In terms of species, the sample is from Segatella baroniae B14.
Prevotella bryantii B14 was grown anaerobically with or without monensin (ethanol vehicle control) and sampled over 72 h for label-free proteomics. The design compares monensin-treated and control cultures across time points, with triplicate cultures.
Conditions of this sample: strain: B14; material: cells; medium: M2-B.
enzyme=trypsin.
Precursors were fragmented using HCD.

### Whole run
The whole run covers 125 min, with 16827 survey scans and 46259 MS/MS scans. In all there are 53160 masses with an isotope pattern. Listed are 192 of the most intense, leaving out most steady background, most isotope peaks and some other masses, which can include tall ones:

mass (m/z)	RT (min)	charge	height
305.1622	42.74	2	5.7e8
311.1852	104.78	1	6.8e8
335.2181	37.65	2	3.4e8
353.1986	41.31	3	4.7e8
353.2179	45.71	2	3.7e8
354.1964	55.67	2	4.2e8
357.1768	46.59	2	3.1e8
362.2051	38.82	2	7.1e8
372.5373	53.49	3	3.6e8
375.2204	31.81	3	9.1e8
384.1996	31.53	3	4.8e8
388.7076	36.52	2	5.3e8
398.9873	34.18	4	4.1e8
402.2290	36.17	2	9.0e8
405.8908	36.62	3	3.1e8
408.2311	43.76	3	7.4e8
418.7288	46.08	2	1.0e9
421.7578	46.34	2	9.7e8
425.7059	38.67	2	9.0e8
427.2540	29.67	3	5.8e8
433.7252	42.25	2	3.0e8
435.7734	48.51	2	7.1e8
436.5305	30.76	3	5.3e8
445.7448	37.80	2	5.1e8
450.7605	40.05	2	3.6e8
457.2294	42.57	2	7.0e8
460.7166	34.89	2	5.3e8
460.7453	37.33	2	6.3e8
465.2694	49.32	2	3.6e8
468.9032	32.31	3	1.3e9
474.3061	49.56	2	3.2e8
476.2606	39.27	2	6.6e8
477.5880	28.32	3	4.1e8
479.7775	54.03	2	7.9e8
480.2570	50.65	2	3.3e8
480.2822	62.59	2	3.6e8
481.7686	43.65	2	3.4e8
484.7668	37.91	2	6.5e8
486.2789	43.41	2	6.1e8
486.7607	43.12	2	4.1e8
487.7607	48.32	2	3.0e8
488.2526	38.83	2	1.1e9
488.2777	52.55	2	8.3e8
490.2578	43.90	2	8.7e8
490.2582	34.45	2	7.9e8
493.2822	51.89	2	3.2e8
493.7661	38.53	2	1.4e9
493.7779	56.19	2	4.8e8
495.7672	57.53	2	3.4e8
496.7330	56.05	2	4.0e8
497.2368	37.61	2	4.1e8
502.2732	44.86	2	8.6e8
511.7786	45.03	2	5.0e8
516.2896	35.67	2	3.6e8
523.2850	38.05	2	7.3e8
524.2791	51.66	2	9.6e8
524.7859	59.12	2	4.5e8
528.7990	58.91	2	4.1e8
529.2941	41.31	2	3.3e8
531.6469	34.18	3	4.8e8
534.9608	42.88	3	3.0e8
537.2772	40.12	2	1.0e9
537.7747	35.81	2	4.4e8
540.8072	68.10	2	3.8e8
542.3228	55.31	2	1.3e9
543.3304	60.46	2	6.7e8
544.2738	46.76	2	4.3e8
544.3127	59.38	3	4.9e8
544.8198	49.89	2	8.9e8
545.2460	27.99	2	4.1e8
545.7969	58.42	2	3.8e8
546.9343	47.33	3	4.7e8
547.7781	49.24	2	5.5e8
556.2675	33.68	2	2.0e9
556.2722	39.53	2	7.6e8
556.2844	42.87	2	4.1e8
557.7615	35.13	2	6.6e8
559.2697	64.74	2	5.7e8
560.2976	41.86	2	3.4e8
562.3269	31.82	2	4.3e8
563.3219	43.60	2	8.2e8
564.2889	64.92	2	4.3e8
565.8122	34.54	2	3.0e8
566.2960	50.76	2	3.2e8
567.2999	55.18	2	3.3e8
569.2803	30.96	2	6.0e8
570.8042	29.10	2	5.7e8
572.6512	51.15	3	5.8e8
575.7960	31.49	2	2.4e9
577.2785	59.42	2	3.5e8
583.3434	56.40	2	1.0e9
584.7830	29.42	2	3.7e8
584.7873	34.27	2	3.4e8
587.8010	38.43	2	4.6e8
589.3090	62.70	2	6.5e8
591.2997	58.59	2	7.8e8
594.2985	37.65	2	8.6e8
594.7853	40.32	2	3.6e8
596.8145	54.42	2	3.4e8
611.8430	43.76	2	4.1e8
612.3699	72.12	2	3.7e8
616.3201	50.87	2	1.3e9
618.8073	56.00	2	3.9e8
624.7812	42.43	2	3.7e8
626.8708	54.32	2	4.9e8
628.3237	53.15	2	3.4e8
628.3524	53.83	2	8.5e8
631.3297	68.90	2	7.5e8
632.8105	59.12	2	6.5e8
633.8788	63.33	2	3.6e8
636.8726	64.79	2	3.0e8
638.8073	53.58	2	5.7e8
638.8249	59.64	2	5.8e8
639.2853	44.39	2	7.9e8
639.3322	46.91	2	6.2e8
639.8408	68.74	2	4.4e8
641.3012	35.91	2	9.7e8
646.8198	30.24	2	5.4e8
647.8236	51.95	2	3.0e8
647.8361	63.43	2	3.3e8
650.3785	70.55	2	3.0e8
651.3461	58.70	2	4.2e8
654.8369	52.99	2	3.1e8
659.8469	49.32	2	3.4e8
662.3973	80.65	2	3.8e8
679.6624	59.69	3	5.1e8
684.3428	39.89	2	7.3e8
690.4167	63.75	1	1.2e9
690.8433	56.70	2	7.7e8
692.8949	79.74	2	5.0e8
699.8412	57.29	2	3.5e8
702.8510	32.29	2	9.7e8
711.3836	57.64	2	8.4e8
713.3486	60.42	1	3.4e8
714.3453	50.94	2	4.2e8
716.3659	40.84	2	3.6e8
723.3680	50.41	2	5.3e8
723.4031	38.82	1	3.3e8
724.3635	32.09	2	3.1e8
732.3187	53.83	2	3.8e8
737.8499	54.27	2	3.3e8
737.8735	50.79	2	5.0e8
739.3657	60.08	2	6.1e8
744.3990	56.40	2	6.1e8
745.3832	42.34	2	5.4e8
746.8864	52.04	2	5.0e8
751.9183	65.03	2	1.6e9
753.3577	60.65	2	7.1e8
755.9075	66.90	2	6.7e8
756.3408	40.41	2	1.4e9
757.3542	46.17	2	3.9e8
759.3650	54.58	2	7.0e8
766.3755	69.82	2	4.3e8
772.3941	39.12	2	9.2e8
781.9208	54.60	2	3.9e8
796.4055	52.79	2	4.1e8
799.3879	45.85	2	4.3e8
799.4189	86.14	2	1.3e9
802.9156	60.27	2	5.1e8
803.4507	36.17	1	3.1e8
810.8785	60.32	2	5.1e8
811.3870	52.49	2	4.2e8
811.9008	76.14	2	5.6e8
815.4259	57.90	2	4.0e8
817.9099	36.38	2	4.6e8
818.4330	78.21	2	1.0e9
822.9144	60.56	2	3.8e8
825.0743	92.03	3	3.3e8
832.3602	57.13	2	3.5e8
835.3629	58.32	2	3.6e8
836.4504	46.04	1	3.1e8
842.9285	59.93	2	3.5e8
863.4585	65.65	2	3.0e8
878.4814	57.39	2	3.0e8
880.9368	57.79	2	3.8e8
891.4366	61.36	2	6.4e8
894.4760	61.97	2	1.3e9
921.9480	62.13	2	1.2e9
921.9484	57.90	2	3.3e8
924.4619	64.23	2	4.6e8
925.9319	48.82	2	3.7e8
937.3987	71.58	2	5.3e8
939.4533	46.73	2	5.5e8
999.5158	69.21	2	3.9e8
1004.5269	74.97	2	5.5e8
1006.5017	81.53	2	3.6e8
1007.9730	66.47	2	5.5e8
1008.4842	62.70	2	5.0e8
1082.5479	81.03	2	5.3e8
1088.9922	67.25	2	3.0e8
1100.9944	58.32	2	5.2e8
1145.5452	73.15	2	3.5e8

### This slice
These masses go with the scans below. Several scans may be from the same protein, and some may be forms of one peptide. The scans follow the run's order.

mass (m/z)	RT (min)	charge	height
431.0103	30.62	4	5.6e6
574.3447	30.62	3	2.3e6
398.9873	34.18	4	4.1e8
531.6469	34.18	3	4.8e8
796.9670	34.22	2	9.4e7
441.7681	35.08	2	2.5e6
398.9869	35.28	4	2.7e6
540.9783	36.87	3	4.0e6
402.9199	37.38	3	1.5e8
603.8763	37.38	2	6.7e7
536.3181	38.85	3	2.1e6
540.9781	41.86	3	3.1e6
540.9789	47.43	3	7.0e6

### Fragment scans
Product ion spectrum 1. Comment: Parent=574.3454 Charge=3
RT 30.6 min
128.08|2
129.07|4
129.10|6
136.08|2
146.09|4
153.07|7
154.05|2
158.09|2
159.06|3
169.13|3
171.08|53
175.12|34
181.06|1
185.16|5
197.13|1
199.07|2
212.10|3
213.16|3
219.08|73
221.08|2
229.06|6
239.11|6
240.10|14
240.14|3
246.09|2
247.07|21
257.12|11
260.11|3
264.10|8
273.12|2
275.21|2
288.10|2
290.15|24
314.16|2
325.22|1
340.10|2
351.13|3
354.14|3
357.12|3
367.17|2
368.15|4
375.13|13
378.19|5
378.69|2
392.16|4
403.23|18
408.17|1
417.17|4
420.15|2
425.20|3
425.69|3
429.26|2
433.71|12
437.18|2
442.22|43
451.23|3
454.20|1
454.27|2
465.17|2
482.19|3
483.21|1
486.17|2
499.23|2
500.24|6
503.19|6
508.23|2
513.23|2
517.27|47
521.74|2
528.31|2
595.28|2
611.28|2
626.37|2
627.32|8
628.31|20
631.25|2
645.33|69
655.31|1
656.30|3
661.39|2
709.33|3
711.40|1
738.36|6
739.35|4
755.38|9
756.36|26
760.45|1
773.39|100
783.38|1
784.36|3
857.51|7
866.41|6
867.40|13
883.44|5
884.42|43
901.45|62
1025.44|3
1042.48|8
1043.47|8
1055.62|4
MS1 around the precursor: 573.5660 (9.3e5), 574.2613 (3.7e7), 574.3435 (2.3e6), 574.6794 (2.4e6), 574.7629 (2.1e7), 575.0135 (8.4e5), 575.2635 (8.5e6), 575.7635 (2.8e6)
Possible sequences: {"IVEKPVPTPVKEEKK": 0.90}
Ions assigned: 857.51 y7+; 129.10 y1-H2O+; 185.16 a2+; 1055.62 y9+; 213.16 b2+; 429.26 y7++; 528.31 y9++; 626.37 y11++; 661.39 y5+; 275.21 y2+; 760.45 y6+
Further peaks fit a co-eluting peptide: DMQQQNLDR (2+, m/z 574.26): 175.12 y1+; 247.07 b2+; 290.15 y2+; 375.13 b3+; 403.23 y3+; 503.19 b4+; 517.27 y4+; 631.25 b5+; 645.33 y5+; 773.39 y6+; 901.45 y7+

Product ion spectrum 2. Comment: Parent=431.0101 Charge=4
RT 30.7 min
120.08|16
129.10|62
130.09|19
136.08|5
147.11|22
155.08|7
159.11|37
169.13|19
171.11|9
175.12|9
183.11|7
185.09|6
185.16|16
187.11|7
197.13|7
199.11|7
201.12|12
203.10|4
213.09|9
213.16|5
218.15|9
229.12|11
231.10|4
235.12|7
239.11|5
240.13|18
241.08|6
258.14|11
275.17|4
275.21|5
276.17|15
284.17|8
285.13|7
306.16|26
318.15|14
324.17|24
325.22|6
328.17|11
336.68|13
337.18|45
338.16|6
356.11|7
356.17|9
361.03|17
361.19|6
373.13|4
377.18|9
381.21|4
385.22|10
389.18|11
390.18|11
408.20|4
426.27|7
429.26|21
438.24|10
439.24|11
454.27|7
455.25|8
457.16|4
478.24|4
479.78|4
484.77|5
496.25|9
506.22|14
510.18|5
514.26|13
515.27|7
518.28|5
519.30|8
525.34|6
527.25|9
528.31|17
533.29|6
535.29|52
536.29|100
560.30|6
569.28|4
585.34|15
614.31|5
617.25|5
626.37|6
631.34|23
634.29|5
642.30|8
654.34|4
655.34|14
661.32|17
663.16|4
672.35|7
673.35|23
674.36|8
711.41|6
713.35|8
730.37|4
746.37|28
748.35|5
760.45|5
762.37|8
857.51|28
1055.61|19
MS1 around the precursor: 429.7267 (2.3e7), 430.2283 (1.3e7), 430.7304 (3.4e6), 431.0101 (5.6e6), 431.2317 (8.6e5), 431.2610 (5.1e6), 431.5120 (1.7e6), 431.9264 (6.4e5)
Same neutral mass as scan 1, in a different charge state and at about the same time. Shared peaks include scan 1's b2+, y2+, y6+, y7+, y7++, y9+, y9++ and y11++.
Possible sequences: {"IVEKPVPTPVKEEKK": 0.99}
Ions assigned: 129.10 y1-H2O+; 857.51 y7+; 147.11 y1+; 429.26 y7++; 130.09 y1-NH3+; 1055.61 y9+; 528.31 y9++; 185.16 a2+; 258.14 y4-H2O++; 519.30 y9-H2O++; 533.29 y4+; 626.37 y11++; 760.45 y6+; 275.21 y2+; 213.16 b2+; 275.17 b5-H2O++; 479.78 y8++
Further peaks fit a co-eluting peptide: IDAADVQK (2+, m/z 430.23): 229.12 b2+; 560.30 y5+; 631.34 y6+; 713.35 b7+; 746.37 y7+

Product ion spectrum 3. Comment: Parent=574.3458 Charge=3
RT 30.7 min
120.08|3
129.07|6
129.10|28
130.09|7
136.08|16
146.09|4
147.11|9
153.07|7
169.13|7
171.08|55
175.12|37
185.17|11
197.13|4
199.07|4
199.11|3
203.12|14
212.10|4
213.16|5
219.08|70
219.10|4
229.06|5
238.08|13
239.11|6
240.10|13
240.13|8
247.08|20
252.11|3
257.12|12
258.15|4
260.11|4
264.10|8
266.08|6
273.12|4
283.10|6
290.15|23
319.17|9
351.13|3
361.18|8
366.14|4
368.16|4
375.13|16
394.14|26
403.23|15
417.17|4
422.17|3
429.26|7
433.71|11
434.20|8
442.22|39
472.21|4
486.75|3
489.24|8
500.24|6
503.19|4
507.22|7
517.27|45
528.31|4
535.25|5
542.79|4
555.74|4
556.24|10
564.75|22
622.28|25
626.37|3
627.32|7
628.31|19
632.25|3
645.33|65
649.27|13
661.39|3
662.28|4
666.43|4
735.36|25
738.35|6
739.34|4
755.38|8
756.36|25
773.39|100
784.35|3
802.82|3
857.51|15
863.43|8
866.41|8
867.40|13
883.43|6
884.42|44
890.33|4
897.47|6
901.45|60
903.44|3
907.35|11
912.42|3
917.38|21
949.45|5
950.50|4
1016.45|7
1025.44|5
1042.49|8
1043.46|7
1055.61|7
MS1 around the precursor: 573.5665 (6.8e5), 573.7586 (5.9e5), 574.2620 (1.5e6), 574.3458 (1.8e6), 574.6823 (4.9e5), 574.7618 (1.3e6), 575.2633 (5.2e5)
Same precursor as scan 1 and at about the same time. Shared peaks include that scan's b2+, y5+, y7+, y7++, y9+, y9++ and y11++.
Possible sequences: {"IVEKPVPTPVKEEKK": 0.90}
Ions assigned: 129.10 y1-H2O+; 857.51 y7+; 185.17 a2+; 147.11 y1+; 130.09 y1-NH3+; 429.26 y7++; 1055.61 y9+; 213.16 b2+; 258.15 y4-H2O++; 666.43 b6+; 528.31 y9++; 626.37 y11++; 661.39 y5+
Further peaks fit a co-eluting peptide: DMQQQNLDR (2+, m/z 574.26): 175.12 y1+; 247.08 b2+; 290.15 y2+; 375.13 b3+; 403.23 y3+; 503.19 b4+; 517.27 y4+; 645.33 y5+; 773.39 y6+; 901.45 y7+

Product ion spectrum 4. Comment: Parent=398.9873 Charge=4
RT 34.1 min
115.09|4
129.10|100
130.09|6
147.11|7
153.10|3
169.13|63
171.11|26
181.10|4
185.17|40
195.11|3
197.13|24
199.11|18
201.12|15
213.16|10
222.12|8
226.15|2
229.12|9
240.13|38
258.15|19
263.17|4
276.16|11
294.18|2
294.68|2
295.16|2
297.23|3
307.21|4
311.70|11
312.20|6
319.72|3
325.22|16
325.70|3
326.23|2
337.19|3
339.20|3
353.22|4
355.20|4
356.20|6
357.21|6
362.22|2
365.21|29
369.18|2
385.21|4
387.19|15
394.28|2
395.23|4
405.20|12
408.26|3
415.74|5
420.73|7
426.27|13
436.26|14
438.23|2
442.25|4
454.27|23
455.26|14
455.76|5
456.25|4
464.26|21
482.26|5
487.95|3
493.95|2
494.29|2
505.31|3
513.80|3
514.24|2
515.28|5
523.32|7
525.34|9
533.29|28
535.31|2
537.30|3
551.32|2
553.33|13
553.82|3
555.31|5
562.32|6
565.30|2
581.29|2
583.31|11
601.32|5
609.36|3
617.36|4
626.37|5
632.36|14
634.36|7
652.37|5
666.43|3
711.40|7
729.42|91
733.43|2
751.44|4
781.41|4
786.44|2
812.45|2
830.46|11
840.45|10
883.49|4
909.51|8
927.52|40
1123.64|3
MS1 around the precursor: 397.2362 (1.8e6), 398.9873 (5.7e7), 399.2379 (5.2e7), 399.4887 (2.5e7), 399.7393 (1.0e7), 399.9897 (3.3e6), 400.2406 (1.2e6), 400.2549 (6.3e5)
Against scan 2, this peptide measures about 128.09 Da lighter. Shared peaks include scan 2's b2+ and y1+. Moved by the same mass, divided by the ion's charge: that scan's y4+ to 405.20 (y3+ here), y6+ to 632.36 (y5+ here), y7+ to 729.42 (y6+ here), y7++ to 365.21 (y6++ here), y8++ to 415.74 (y7++ here).
Possible sequences: {"IVEKPVPTPVKEEK": 0.99}
Ions assigned: 129.10 y1-H2O+; 729.42 y6+; 169.13 internal PV-CO; 185.17 a2+; 927.52 y8+; 365.21 y6++; 533.29 y4+; 171.11 internal PT-CO; 197.13 internal PV; 454.27 internal VEKP; 464.26 y8++; 258.15 y2-H2O+; 199.11 internal PT; 325.22 internal KPV; 387.19 y3-H2O+; 201.12 internal VE-CO; 632.36 y5+; 455.26 y8-H2O++; 426.27 internal TPVK; 405.20 y3+; 830.46 y7+; 276.16 y2+; 583.31 internal PVKEE; 213.16 b2+; 229.12 internal VE; 909.51 y8-H2O+; 147.11 y1+; 523.32 internal PTPVK; 711.40 y6-H2O+; 130.09 y1-NH3+; 562.32 y10++; 357.21 internal VEK; 356.20 y6-H2O++; 626.37 y11++; 515.28 y4-H2O+; 652.37 internal PTPVKE; 415.74 y7++; 355.20 internal EKP; 395.23 internal PVPT; 617.36 y11-H2O++; 181.10 internal PT-H2O; 1123.64 y10+; 339.20 internal VEK-H2O; 337.19 internal EKP-H2O; 513.80 y9++; 494.29 y13+++ M+1; 493.95 y13+++; 812.45 y7-H2O+; 226.15 internal KP; 294.18 internal PVP

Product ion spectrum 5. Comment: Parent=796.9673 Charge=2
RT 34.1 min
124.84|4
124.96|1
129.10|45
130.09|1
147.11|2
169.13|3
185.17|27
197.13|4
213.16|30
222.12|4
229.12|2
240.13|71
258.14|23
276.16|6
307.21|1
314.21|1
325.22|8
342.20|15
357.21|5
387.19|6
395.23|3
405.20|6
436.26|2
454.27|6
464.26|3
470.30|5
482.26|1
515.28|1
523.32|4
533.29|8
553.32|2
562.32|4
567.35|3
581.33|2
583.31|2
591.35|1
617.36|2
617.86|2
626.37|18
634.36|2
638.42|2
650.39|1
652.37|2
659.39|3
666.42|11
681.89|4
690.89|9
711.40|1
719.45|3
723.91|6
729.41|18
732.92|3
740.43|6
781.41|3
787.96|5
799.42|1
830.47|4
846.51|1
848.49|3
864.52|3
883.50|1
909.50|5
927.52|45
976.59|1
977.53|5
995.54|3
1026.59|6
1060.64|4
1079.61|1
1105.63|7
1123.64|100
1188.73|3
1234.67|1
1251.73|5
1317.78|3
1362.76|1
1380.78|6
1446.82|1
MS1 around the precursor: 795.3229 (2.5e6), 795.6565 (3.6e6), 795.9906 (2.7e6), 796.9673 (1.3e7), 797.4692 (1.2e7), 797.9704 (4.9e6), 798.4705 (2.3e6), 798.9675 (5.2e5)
Same neutral mass as scan 4, in a different charge state and at about the same time. Shared peaks include scan 4's y4+, y6+, y7+, y8+, y8++, y10+, y10++ and y11++.
Possible sequences: {"IVEKPVPTPVKEEK": 0.99}
Ions assigned: 1123.64 y10+; 927.52 y8+; 129.10 y1-H2O+; 213.16 b2+; 185.17 a2+; 258.14 y2-H2O+; 729.41 y6+; 626.37 y11++; 342.20 b3+; 666.42 b6+; 690.89 y12++; 325.22 internal KPV; 533.29 y4+; 1105.63 y10-H2O+; 1380.78 y12+; 387.19 y3-H2O+; 454.27 internal VEKP; 1026.59 y9+; 276.16 y2+; 740.43 y13++; 723.91 b13++; 405.20 y3+; 787.96 prec-H2O++; 1251.73 y11+; 470.30 b4+; 909.50 y8-H2O+; 357.21 internal VEK; 681.89 y12-H2O++; 830.47 y7+; 562.32 y10++; 1060.64 b10+; 523.32 internal PTPVK; 197.13 internal PV; 567.35 b5+; 1317.78 b12+; 169.13 internal PV-CO; 864.52 b8+; 1188.73 b11+; 659.39 b12++; 395.23 internal PVPT; 464.26 y8++; 229.12 internal VE; 583.31 internal PVKEE; 652.37 internal PTPVKE; 617.86 y11-NH3++; 147.11 y1+; 617.36 y11-H2O++; 638.42 a6+; 1362.76 y12-H2O+; 711.40 y6-H2O+; 591.35 internal PVPTPV; 650.39 b12-H2O++; 130.09 y1-NH3+; 1446.82 b13+; 314.21 a3+; 515.28 y4-H2O+; 846.51 b8-H2O+

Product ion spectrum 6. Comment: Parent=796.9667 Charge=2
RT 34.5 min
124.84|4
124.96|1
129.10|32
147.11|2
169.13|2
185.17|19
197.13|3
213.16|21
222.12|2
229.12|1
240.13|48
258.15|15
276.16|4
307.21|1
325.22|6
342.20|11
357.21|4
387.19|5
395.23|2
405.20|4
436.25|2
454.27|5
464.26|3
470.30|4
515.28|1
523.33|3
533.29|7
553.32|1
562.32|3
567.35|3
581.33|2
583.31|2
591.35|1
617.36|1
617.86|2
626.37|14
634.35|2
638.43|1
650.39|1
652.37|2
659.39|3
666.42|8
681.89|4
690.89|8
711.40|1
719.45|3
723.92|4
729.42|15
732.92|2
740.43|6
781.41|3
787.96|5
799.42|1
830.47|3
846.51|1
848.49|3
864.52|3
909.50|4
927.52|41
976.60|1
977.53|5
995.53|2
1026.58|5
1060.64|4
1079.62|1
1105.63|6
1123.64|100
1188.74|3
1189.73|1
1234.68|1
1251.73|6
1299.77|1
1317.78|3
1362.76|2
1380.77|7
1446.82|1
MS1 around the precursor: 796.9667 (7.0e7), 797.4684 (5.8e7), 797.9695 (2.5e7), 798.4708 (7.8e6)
Same precursor as scan 5 and at about the same time. Shared peaks include that scan's y9+, y10+, y10++, y11+, y11++, y12+, y12++ and y13++.
Possible sequences: {"IVEKPVPTPVKEEK": 0.99}
Ions assigned: 1123.64 y10+; 927.52 y8+; 129.10 y1-H2O+; 213.16 b2+; 185.17 a2+; 258.15 y2-H2O+; 729.42 y6+; 626.37 y11++; 342.20 b3+; 666.42 b6+; 690.89 y12++; 533.29 y4+; 1380.77 y12+; 1105.63 y10-H2O+; 1251.73 y11+; 740.43 y13++; 325.22 internal KPV; 787.96 prec-H2O++; 1026.58 y9+; 387.19 y3-H2O+; 454.27 internal VEKP; 723.92 b13++; 276.16 y2+; 405.20 y3+; 909.50 y8-H2O+; 681.89 y12-H2O++; 1060.64 b10+; 357.21 internal VEK; 470.30 b4+; 1188.74 b11+; 562.32 y10++; 864.52 b8+; 1317.78 b12+; 523.33 internal PTPVK; 567.35 b5+; 659.39 b12++; 197.13 internal PV; 464.26 y8++; 169.13 internal PV-CO; 617.86 y11-NH3++; 395.23 internal PVPT; 652.37 internal PTPVKE; 147.11 y1+; 583.31 internal PVKEE; 1362.76 y12-H2O+; 617.36 y11-H2O++; 650.39 b12-H2O++; 229.12 internal VE; 553.32 y10-H2O++; 1446.82 b13+; 591.35 internal PVPTPV; 846.51 b8-H2O+; 1299.77 b12-H2O+; 515.28 y4-H2O+

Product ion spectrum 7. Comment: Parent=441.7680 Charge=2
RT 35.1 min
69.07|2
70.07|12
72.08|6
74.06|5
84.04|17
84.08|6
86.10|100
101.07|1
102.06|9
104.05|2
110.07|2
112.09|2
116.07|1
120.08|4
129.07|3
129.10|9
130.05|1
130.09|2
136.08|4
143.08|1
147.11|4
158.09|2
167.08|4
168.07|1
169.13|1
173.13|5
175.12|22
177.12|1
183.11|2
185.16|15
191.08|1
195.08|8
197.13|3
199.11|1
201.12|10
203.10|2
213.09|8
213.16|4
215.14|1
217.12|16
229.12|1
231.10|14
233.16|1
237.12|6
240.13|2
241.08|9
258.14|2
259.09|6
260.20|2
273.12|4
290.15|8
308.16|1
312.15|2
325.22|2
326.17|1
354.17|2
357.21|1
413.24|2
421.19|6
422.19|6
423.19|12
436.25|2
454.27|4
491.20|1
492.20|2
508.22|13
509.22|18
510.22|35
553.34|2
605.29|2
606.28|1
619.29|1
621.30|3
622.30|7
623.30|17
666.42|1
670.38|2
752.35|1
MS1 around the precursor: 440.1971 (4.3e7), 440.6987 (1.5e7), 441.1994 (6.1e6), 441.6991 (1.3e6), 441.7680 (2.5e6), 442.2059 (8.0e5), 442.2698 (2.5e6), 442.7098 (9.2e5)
Possible sequences: no confident match

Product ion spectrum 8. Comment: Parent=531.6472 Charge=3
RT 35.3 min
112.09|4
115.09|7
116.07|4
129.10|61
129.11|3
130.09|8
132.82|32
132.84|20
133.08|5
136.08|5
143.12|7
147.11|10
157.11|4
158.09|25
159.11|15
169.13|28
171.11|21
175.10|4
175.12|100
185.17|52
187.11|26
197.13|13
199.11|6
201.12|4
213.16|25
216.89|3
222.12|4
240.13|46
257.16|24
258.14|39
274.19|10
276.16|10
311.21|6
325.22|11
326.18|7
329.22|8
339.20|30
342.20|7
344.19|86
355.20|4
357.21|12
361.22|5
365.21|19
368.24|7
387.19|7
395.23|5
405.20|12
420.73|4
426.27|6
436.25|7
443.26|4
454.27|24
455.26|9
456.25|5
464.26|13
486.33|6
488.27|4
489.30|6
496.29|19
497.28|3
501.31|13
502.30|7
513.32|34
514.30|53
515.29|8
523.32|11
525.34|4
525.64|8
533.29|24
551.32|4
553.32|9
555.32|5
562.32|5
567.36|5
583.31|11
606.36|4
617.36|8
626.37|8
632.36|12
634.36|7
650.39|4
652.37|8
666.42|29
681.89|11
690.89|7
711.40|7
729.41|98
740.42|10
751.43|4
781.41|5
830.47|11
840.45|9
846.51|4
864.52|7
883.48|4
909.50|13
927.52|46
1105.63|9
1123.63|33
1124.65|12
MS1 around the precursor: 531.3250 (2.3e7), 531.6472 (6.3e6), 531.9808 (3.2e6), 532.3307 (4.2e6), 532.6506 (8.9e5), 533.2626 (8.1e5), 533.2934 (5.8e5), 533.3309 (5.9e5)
Same neutral mass as scan 5, at another charge. Recurring here: scan 5's y7+, y8+, y8++, y10+, y10++, y11++, y12++ and y13++.
Possible sequences: {"IVEKPVPTPVKEEK": 0.99}
Ions assigned: 729.41 y6+; 129.10 y1-H2O+; 185.17 a2+; 927.52 y8+; 258.14 y2-H2O+; 1123.63 y10+; 339.20 internal VEK-H2O; 666.42 b6+; 213.16 b2+; 533.29 y4+; 454.27 internal VEKP; 365.21 y6++; 909.50 y8-H2O+; 464.26 y8++; 357.21 internal VEK; 632.36 y5+; 405.20 y3+; 523.32 internal PTPVK; 325.22 internal KPV; 830.47 y7+; 583.31 internal PVKEE; 681.89 y12-H2O++; 740.42 y13++; 276.16 y2+; 147.11 y1+; 553.32 y10-H2O++; 455.26 y8-H2O++; 1105.63 y10-H2O+; 652.37 internal PTPVKE; 626.37 y11++; 617.36 y11-H2O++; 130.09 y1-NH3+; 525.64 prec-H2O+++; 387.19 y3-H2O+; 690.89 y12++; 864.52 b8+; 711.40 y6-H2O+; 342.20 b3+; 426.27 internal TPVK; 395.23 internal PVPT; 562.32 y10++; 355.20 internal EKP; 846.51 b8-H2O+; 650.39 b12-H2O++

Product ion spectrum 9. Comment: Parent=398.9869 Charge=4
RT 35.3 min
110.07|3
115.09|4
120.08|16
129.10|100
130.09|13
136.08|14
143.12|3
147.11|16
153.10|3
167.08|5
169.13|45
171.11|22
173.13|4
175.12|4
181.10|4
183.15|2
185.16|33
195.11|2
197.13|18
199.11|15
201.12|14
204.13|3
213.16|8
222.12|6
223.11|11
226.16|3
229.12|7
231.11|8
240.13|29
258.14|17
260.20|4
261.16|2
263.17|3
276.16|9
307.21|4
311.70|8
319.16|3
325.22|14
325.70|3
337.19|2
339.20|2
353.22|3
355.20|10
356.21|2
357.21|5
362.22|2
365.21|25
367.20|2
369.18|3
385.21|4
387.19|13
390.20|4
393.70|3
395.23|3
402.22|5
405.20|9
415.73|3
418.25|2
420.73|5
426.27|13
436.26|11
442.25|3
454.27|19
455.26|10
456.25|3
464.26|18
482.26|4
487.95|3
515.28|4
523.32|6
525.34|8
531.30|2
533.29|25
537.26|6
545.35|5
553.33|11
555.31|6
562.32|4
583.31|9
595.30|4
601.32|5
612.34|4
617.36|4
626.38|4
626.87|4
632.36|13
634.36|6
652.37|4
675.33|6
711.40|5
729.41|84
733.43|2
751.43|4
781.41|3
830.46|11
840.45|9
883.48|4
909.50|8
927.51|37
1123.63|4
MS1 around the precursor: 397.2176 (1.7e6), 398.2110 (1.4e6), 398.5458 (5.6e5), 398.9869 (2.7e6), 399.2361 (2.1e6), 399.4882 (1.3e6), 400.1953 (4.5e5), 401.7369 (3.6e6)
The same neutral mass as scan 6, at another charge. The peaks in common include scan 6's y2+, y3+, y4+, y6+, y8+, y8++, y10+ and y10++.
Possible sequences: {"IVEKPVPTPVKEEK": 0.99}
Ions assigned: 129.10 y1-H2O+; 729.41 y6+; 927.51 y8+; 185.16 a2+; 533.29 y4+; 365.21 y6++; 454.27 internal VEKP; 464.26 y8++; 258.14 y2-H2O+; 147.11 y1+; 325.22 internal KPV; 387.19 y3-H2O+; 426.27 internal TPVK; 130.09 y1-NH3+; 632.36 y5+; 830.46 y7+; 455.26 y8-H2O++; 355.20 internal EKP; 276.16 y2+; 405.20 y3+; 583.31 internal PVKEE; 909.50 y8-H2O+; 213.16 b2+; 523.32 internal PTPVK; 357.21 internal VEK; 711.40 y6-H2O+; 652.37 internal PTPVKE; 617.36 y11-H2O++; 562.32 y10++; 1123.63 y10+; 515.28 y4-H2O+; 415.73 y7++; 395.23 internal PVPT; 356.21 y6-H2O++; 337.19 internal EKP-H2O; 339.20 internal VEK-H2O

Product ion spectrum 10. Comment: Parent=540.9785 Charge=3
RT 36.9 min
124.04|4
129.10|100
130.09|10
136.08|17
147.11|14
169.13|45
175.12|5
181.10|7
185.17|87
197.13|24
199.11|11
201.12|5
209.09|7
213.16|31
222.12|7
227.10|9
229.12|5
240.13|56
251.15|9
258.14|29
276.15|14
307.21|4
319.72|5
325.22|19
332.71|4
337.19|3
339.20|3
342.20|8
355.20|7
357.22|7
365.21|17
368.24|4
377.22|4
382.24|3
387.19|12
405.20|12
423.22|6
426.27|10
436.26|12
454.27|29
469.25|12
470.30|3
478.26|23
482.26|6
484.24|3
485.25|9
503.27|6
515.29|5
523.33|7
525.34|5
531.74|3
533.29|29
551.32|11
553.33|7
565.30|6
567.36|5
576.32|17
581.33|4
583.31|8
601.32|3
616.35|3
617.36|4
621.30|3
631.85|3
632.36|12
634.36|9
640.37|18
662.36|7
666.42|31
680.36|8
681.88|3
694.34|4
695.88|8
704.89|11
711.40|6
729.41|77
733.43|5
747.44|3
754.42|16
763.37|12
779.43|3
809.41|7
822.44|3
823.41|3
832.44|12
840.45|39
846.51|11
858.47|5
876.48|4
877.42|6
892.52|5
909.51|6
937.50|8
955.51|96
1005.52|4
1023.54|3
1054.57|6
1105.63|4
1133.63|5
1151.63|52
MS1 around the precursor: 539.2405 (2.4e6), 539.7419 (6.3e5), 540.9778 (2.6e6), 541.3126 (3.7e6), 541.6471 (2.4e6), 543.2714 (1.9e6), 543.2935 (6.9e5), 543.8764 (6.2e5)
Against scan 4, the neutral mass is about 27.99 Da heavier. The peaks in common include that scan's b2+, y1+, y2+, y3+, y4+, y5+, y6+ and y6++. Moved by the same mass, divided by the ion's charge: scan 4's y8+ to 955.51, y8++ to 478.26, y10+ to 1151.63, y10++ to 576.32, y11++ to 640.37.
Possible sequences: {"IVEKPVPT[Formyl]PVKEEK": 0.90}
Ions assigned: 129.10 y1-H2O+; 955.51 y8+; 185.17 a2+; 729.41 y6+; 1151.63 y10+; 169.13 internal PV-CO; 840.45 y7-H2O+; 213.16 b2+; 666.42 b6+; 258.14 y2-H2O+; 533.29 y4+; 454.27 internal VEKP; 197.13 internal PV; 478.26 y8++; 325.22 internal KPV; 640.37 y11++; 576.32 y10++; 365.21 y6++; 754.42 y13++; 147.11 y1+; 276.15 y2+; 632.36 y5+; 387.19 y3-H2O+; 405.20 y3+; 469.25 y8-H2O++; 704.89 y12++; 551.32 internal PT[Formyl]PVK; 199.11 internal PT[Formyl]-CO; 130.09 y1-NH3+; 227.10 internal PT[Formyl]; 680.36 internal PT[Formyl]PVKE; 583.31 internal PVKEE; 937.50 y8-H2O+; 695.88 y12-H2O++; 342.20 b3+; 357.22 internal VEK; 355.20 internal EKP; 209.09 internal PT[Formyl]-H2O; 711.40 y6-H2O+; 423.22 internal PVPT[Formyl]; 1054.57 y9+; 515.29 y4-H2O+; 201.12 internal VE-CO; 1133.63 y10-H2O+; 229.12 internal VE; 892.52 b8+; 470.30 b4+; 339.20 internal VEK-H2O; 631.85 y11-NH3++; 337.19 internal EKP-H2O; 382.24 b7++

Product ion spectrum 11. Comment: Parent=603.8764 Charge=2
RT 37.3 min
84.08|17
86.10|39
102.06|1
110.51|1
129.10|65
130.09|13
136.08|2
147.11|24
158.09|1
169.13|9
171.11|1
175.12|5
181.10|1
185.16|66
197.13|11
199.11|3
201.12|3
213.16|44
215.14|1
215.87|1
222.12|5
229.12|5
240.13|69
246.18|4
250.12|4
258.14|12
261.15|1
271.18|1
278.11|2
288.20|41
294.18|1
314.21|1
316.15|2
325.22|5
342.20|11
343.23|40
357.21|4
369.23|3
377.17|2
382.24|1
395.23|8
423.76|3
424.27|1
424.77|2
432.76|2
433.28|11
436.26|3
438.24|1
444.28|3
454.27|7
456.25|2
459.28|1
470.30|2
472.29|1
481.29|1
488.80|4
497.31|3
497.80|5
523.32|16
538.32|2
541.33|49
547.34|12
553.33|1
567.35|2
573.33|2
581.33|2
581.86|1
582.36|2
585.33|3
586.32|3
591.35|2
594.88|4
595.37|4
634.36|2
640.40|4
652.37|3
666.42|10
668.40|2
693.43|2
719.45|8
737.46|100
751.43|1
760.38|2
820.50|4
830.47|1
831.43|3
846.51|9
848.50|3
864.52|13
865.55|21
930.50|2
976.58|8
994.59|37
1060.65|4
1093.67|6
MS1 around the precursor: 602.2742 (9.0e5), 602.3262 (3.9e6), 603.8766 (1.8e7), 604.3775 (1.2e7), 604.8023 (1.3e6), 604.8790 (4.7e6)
Relative to scan 9, this peptide measures about 386.18 Da lighter. Recurring here: that scan's b2+ and y1+. Moved by the same mass: scan 9's y5+ to 246.18 (y2+ here), y6+ to 343.23 (y3+ here), y7+ to 444.28 (y4+ here), y8+ to 541.33 (y5+ here), y10+ to 737.46 (y7+ here).
Possible sequences: {"IVEKPVPTPVK": 0.99}
Ions assigned: 737.46 y7+; 240.13 internal EK-H2O; 185.16 a2+; 129.10 y1-H2O+; 541.33 y5+; 213.16 b2+; 343.23 y3+; 86.10 L/I immonium; 994.59 y9+; 147.11 y1+; 865.55 y8+; 84.08 K-NH3 immonium; 523.32 y5-H2O+; 864.52 b8+; 130.09 y1-NH3+; 258.14 internal EK; 547.34 y10++; 433.28 y8++; 342.20 b3+; 197.13 internal PV; 666.42 b6+; 169.13 internal PV-CO; 846.51 b8-H2O+; 395.23 internal PVPT; 719.45 y7-H2O+; 976.58 y9-H2O+; 454.27 internal VEKP; 1093.67 y10+; 229.12 internal VE; 325.22 y3-H2O+; 497.80 y9++; 640.40 y6+; 1060.65 b10+; 595.37 prec-H2O++ M+1; 246.18 y2+; 357.21 internal VEK; 488.80 y9-H2O++; 594.88 prec-H2O++; 199.11 internal PT; 444.28 y4+; 201.12 internal VE-CO; 423.76 b8-H2O++; 369.23 y7++; 470.30 b4+; 591.35 internal PVPTPV; 538.32 y10-H2O++; 432.76 b8++; 567.35 b5+; 424.77 y8-NH3++; 102.06 E immonium; 314.21 a3+; 294.18 internal PVP; 472.29 b9-H2O++; 382.24 b7++; 481.29 b9++; 171.11 internal PT-CO; 181.10 internal PT-H2O

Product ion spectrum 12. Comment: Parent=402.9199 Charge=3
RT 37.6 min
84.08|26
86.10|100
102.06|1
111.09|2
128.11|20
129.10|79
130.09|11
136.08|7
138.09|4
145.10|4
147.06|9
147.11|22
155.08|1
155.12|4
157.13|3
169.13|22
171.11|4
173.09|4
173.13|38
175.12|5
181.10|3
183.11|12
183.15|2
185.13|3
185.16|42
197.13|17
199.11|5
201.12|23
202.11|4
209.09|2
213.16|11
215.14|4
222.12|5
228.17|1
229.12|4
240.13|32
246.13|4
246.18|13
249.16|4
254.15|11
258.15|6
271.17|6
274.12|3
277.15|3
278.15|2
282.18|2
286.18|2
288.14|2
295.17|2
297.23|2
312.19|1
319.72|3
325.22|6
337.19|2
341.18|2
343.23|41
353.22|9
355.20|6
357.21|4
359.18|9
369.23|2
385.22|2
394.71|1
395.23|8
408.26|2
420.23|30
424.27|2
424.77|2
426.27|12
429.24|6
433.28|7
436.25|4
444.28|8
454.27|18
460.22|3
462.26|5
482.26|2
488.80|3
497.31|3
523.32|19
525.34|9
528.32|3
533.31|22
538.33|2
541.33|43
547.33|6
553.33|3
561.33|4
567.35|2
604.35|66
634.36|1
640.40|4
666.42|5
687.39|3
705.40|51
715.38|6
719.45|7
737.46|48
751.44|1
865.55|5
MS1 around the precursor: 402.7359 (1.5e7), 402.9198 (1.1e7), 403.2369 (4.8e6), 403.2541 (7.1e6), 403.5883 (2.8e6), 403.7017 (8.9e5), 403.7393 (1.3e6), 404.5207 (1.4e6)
The same neutral mass as scan 11, at another charge and at about the same time. The peaks in common include that scan's y4+, y5+, y6+, y7+, y7++, y8+, y8++ and y10++.
Possible sequences: {"IVEKPVPTPVK": 0.99}
Ions assigned: 86.10 L/I immonium; 129.10 y1-H2O+; 737.46 y7+; 541.33 y5+; 185.16 a2+; 343.23 y3+; 84.08 K-NH3 immonium; 147.11 y1+; 523.32 y5-H2O+; 454.27 internal VEKP; 246.18 y2+; 426.27 y4-H2O+; 130.09 y1-NH3+; 213.16 b2+; 444.28 y4+; 395.23 internal PVPT; 719.45 y7-H2O+; 433.28 y8++; 271.17 y5++; 325.22 y3-H2O+; 547.33 y10++; 355.20 internal EKP; 666.42 b6+; 865.55 y8+; 357.21 internal VEK; 640.40 y6+; 488.80 y9-H2O++; 369.23 y7++; 567.35 b5+; 538.33 y10-H2O++; 337.19 internal EKP-H2O; 424.27 y8-H2O++; 102.06 E immonium; 228.17 y2-H2O+; 312.19 y6-NH3++

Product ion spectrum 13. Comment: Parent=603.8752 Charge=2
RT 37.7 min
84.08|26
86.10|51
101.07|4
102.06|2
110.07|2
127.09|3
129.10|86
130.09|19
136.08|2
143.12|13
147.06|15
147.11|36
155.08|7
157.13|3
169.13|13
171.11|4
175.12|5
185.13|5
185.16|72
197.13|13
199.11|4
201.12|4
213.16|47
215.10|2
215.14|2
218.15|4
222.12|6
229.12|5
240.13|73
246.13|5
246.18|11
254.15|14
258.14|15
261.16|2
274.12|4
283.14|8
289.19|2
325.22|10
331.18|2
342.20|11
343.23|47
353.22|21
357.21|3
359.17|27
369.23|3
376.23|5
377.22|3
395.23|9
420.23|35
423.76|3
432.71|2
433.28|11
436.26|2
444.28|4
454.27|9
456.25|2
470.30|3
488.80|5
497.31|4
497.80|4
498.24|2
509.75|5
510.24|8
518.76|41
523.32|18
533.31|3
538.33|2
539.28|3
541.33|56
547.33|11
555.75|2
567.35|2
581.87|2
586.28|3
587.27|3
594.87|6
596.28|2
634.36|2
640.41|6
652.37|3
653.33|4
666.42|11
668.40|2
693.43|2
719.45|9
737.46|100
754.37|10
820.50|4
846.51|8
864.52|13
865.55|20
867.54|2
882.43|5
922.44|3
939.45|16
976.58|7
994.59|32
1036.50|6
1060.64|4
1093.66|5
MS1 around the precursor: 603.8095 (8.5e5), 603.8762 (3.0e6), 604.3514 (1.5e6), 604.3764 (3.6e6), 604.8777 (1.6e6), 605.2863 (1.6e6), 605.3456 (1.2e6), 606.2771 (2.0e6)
The same neutral mass as scan 12, in a different charge state and at about the same time. The peaks in common include scan 12's y4+, y5+, y6+, y7+, y7++, y8+, y8++ and y10++.
Possible sequences: {"IVEKPVPTPVK": 0.99}
Ions assigned: 737.46 y7+; 129.10 y1-H2O+; 240.13 internal EK-H2O; 185.16 a2+; 541.33 y5+; 86.10 L/I immonium; 213.16 b2+; 343.23 y3+; 147.11 y1+; 994.59 y9+; 84.08 K-NH3 immonium; 865.55 y8+; 130.09 y1-NH3+; 523.32 y5-H2O+; 258.14 internal EK; 197.13 internal PV; 169.13 internal PV-CO; 864.52 b8+; 342.20 b3+; 246.18 y2+; 547.33 y10++; 666.42 b6+; 433.28 y8++; 325.22 y3-H2O+; 395.23 internal PVPT; 719.45 y7-H2O+; 454.27 internal VEKP; 846.51 b8-H2O+; 976.58 y9-H2O+; 640.41 y6+; 594.87 prec-H2O++; 488.80 y9-H2O++; 1093.66 y10+; 229.12 internal VE; 497.80 y9++; 201.12 internal VE-CO; 1060.64 b10+; 199.11 internal PT; 444.28 y4+; 357.21 internal VEK; 369.23 y7++; 423.76 b8-H2O++; 470.30 b4+; 102.06 E immonium; 538.33 y10-H2O++; 567.35 b5+
Further peaks fit a co-eluting peptide: GLPGQTNYSAAK (2+, m/z 603.81): 171.11 b2+; 218.15 y2+; 289.19 y3+; 539.28 y5+; 653.33 y6+; 754.37 y7+; 882.43 y8+; 939.45 y9+; 1036.50 y10+

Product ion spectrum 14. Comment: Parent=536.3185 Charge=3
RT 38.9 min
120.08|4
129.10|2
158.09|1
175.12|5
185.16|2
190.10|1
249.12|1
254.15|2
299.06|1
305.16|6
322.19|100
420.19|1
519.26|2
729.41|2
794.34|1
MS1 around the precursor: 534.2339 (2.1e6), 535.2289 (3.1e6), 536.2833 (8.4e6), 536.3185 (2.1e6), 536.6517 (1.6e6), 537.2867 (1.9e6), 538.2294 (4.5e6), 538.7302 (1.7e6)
Possible sequences: {"IVE[Methyl]KPVPTPVKEEK": 0.35}
Ions assigned: 729.41 y6+; 129.10 y1-H2O+; 185.16 a2+

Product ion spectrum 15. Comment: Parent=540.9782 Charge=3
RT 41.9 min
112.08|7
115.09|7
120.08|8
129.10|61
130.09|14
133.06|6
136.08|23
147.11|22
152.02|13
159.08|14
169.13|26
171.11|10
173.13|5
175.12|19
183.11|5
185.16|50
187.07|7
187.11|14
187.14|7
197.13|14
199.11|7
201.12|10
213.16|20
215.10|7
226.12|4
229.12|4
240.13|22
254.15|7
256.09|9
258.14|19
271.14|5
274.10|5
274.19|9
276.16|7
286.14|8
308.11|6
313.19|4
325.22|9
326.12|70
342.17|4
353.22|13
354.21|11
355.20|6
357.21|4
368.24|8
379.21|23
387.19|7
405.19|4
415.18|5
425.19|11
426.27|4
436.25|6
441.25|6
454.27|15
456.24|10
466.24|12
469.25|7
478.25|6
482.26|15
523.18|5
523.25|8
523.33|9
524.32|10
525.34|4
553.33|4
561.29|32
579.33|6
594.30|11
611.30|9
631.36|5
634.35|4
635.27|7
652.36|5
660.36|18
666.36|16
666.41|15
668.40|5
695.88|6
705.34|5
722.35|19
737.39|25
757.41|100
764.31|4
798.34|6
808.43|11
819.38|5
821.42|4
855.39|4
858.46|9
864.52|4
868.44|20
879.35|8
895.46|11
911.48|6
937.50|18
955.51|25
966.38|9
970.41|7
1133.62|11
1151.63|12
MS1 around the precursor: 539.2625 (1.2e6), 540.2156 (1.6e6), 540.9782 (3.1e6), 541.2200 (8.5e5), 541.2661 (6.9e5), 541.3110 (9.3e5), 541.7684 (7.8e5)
The same precursor as scan 10, but 5 min later. A modification may sit on another residue here, which would move the fragments between the two sites. The peaks in common include scan 10's b2+, y1+, y2+, y3+, y8+, y8++ and y10+.
Possible sequences: {"IVEKPVPTPVK[Formyl]EEK": 0.90}
Ions assigned: 757.41 y6+; 129.10 y1-H2O+; 185.16 a2+; 561.29 y4+; 955.51 y8+; 379.21 y6++; 147.11 y1+; 213.16 b2+; 258.14 y2-H2O+; 660.36 y5+; 937.50 y8-H2O+; 454.27 internal VEKP; 482.26 internal PVK[Formyl]E; 130.09 y1-NH3+; 353.22 internal PVK[Formyl]; 1151.63 y10+; 1133.62 y10-H2O+; 858.46 y7+; 325.22 internal KPV; 611.30 internal PVK[Formyl]EE; 276.16 y2+; 469.25 y8-H2O++; 387.19 y3-H2O+; 478.25 y8++; 355.20 internal EKP; 695.88 y12-H2O++; 415.18 internal K[Formyl]EE; 631.36 y11-H2O++; 405.19 y3+; 357.21 internal VEK; 864.52 b8+

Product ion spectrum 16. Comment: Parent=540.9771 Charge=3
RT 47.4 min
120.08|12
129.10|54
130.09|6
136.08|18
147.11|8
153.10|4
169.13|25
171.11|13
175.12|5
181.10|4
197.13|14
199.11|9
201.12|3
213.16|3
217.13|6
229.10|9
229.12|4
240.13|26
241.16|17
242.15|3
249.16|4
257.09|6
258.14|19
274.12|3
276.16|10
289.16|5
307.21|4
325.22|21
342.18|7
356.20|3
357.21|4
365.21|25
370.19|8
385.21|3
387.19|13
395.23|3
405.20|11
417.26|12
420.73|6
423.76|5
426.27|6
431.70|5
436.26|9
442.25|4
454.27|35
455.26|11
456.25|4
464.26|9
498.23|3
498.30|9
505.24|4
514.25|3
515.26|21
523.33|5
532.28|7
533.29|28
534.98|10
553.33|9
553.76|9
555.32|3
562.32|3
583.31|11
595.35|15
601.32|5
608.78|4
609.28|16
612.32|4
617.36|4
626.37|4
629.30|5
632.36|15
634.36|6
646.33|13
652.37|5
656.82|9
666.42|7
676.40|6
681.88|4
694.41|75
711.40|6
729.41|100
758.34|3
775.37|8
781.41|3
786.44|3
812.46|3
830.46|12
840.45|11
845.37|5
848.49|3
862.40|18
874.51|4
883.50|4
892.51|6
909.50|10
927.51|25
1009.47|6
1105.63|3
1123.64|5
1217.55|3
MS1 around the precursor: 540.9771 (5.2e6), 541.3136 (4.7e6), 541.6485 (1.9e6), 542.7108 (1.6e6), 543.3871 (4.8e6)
The same precursor as scan 15, but 5 min later. A modification may sit on another residue here, which would move the fragments between the two sites. Recurring here: that scan's y1+, y2+ and y3+.
Possible sequences: {"[Formyl]-IVEKPVPTPVKEEK": 0.85}
Ions assigned: 729.41 y6+; 694.41 b6+; 129.10 y1-H2O+; 454.27 internal VEKP; 533.29 y4+; 927.51 y8+; 365.21 y6++; 169.13 internal PV-CO; 325.22 internal KPV; 258.14 y2-H2O+; 241.16 b2+; 595.35 b5+; 632.36 y5+; 197.13 internal PV; 387.19 y3-H2O+; 171.11 internal PT-CO; 830.46 y7+; 583.31 internal PVKEE; 405.20 y3+; 534.98 prec-H2O+++; 276.16 y2+; 909.50 y8-H2O+; 199.11 internal PT; 464.26 y8++; 147.11 y1+; 130.09 y1-NH3+; 426.27 internal TPVK; 892.51 b8+; 676.40 b6-H2O+; 711.40 y6-H2O+; 523.33 internal PTPVK; 652.37 internal PTPVKE; 1123.64 y10+; 617.36 y11-H2O++; 229.12 internal VE; 626.37 y11++; 357.21 internal VEK; 874.51 b8-H2O+; 181.10 internal PT-H2O; 681.88 y12-H2O++; 812.46 y7-H2O+; 213.16 a2+; 356.20 y6-H2O++; 1105.63 y10-H2O+; 201.12 internal VE-CO; 562.32 y10++; 395.23 internal PVPT

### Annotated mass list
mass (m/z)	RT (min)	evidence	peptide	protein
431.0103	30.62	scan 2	IVEKPVPTPVKEEKK	Major outer membrane protein OmpA (D8DWD3)
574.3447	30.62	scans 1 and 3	IVEKPVPTPVKEEKK	Major outer membrane protein OmpA (D8DWD3)
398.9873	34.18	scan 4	IVEKPVPTPVKEEK	Major outer membrane protein OmpA (D8DWD3)
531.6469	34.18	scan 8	IVEKPVPTPVKEEK	Major outer membrane protein OmpA (D8DWD3)
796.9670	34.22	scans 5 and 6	IVEKPVPTPVKEEK	Major outer membrane protein OmpA (D8DWD3)
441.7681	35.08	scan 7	unknown	-
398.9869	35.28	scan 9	IVEKPVPTPVKEEK	Major outer membrane protein OmpA (D8DWD3)
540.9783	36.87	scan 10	IVEKPVPT[Formyl]PVKEEK	Major outer membrane protein OmpA (D8DWD3)
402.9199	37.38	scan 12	IVEKPVPTPVK	Major outer membrane protein OmpA (D8DWD3)
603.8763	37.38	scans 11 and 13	IVEKPVPTPVK	Major outer membrane protein OmpA (D8DWD3)
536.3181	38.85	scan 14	IVE[Methyl]KPVPTPVKEEK (only a guess)	Major outer membrane protein OmpA (D8DWD3), if the peptide is right
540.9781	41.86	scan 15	IVEKPVPTPVK[Formyl]EEK	Major outer membrane protein OmpA (D8DWD3)
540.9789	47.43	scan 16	[Formyl]-IVEKPVPTPVKEEK	Major outer membrane protein OmpA (D8DWD3)

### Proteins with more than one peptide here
- Scans 1, 2, 3, 4, 5, 6, 8, 9, 10, 11, 12, 13, 15 and 16: 3 peptides of Major outer membrane protein OmpA (PBR_1963, D8DWD3, Segatella baroniae). These scans cover residues 251-265 of its 373 residues. Scan 14 may belong here too.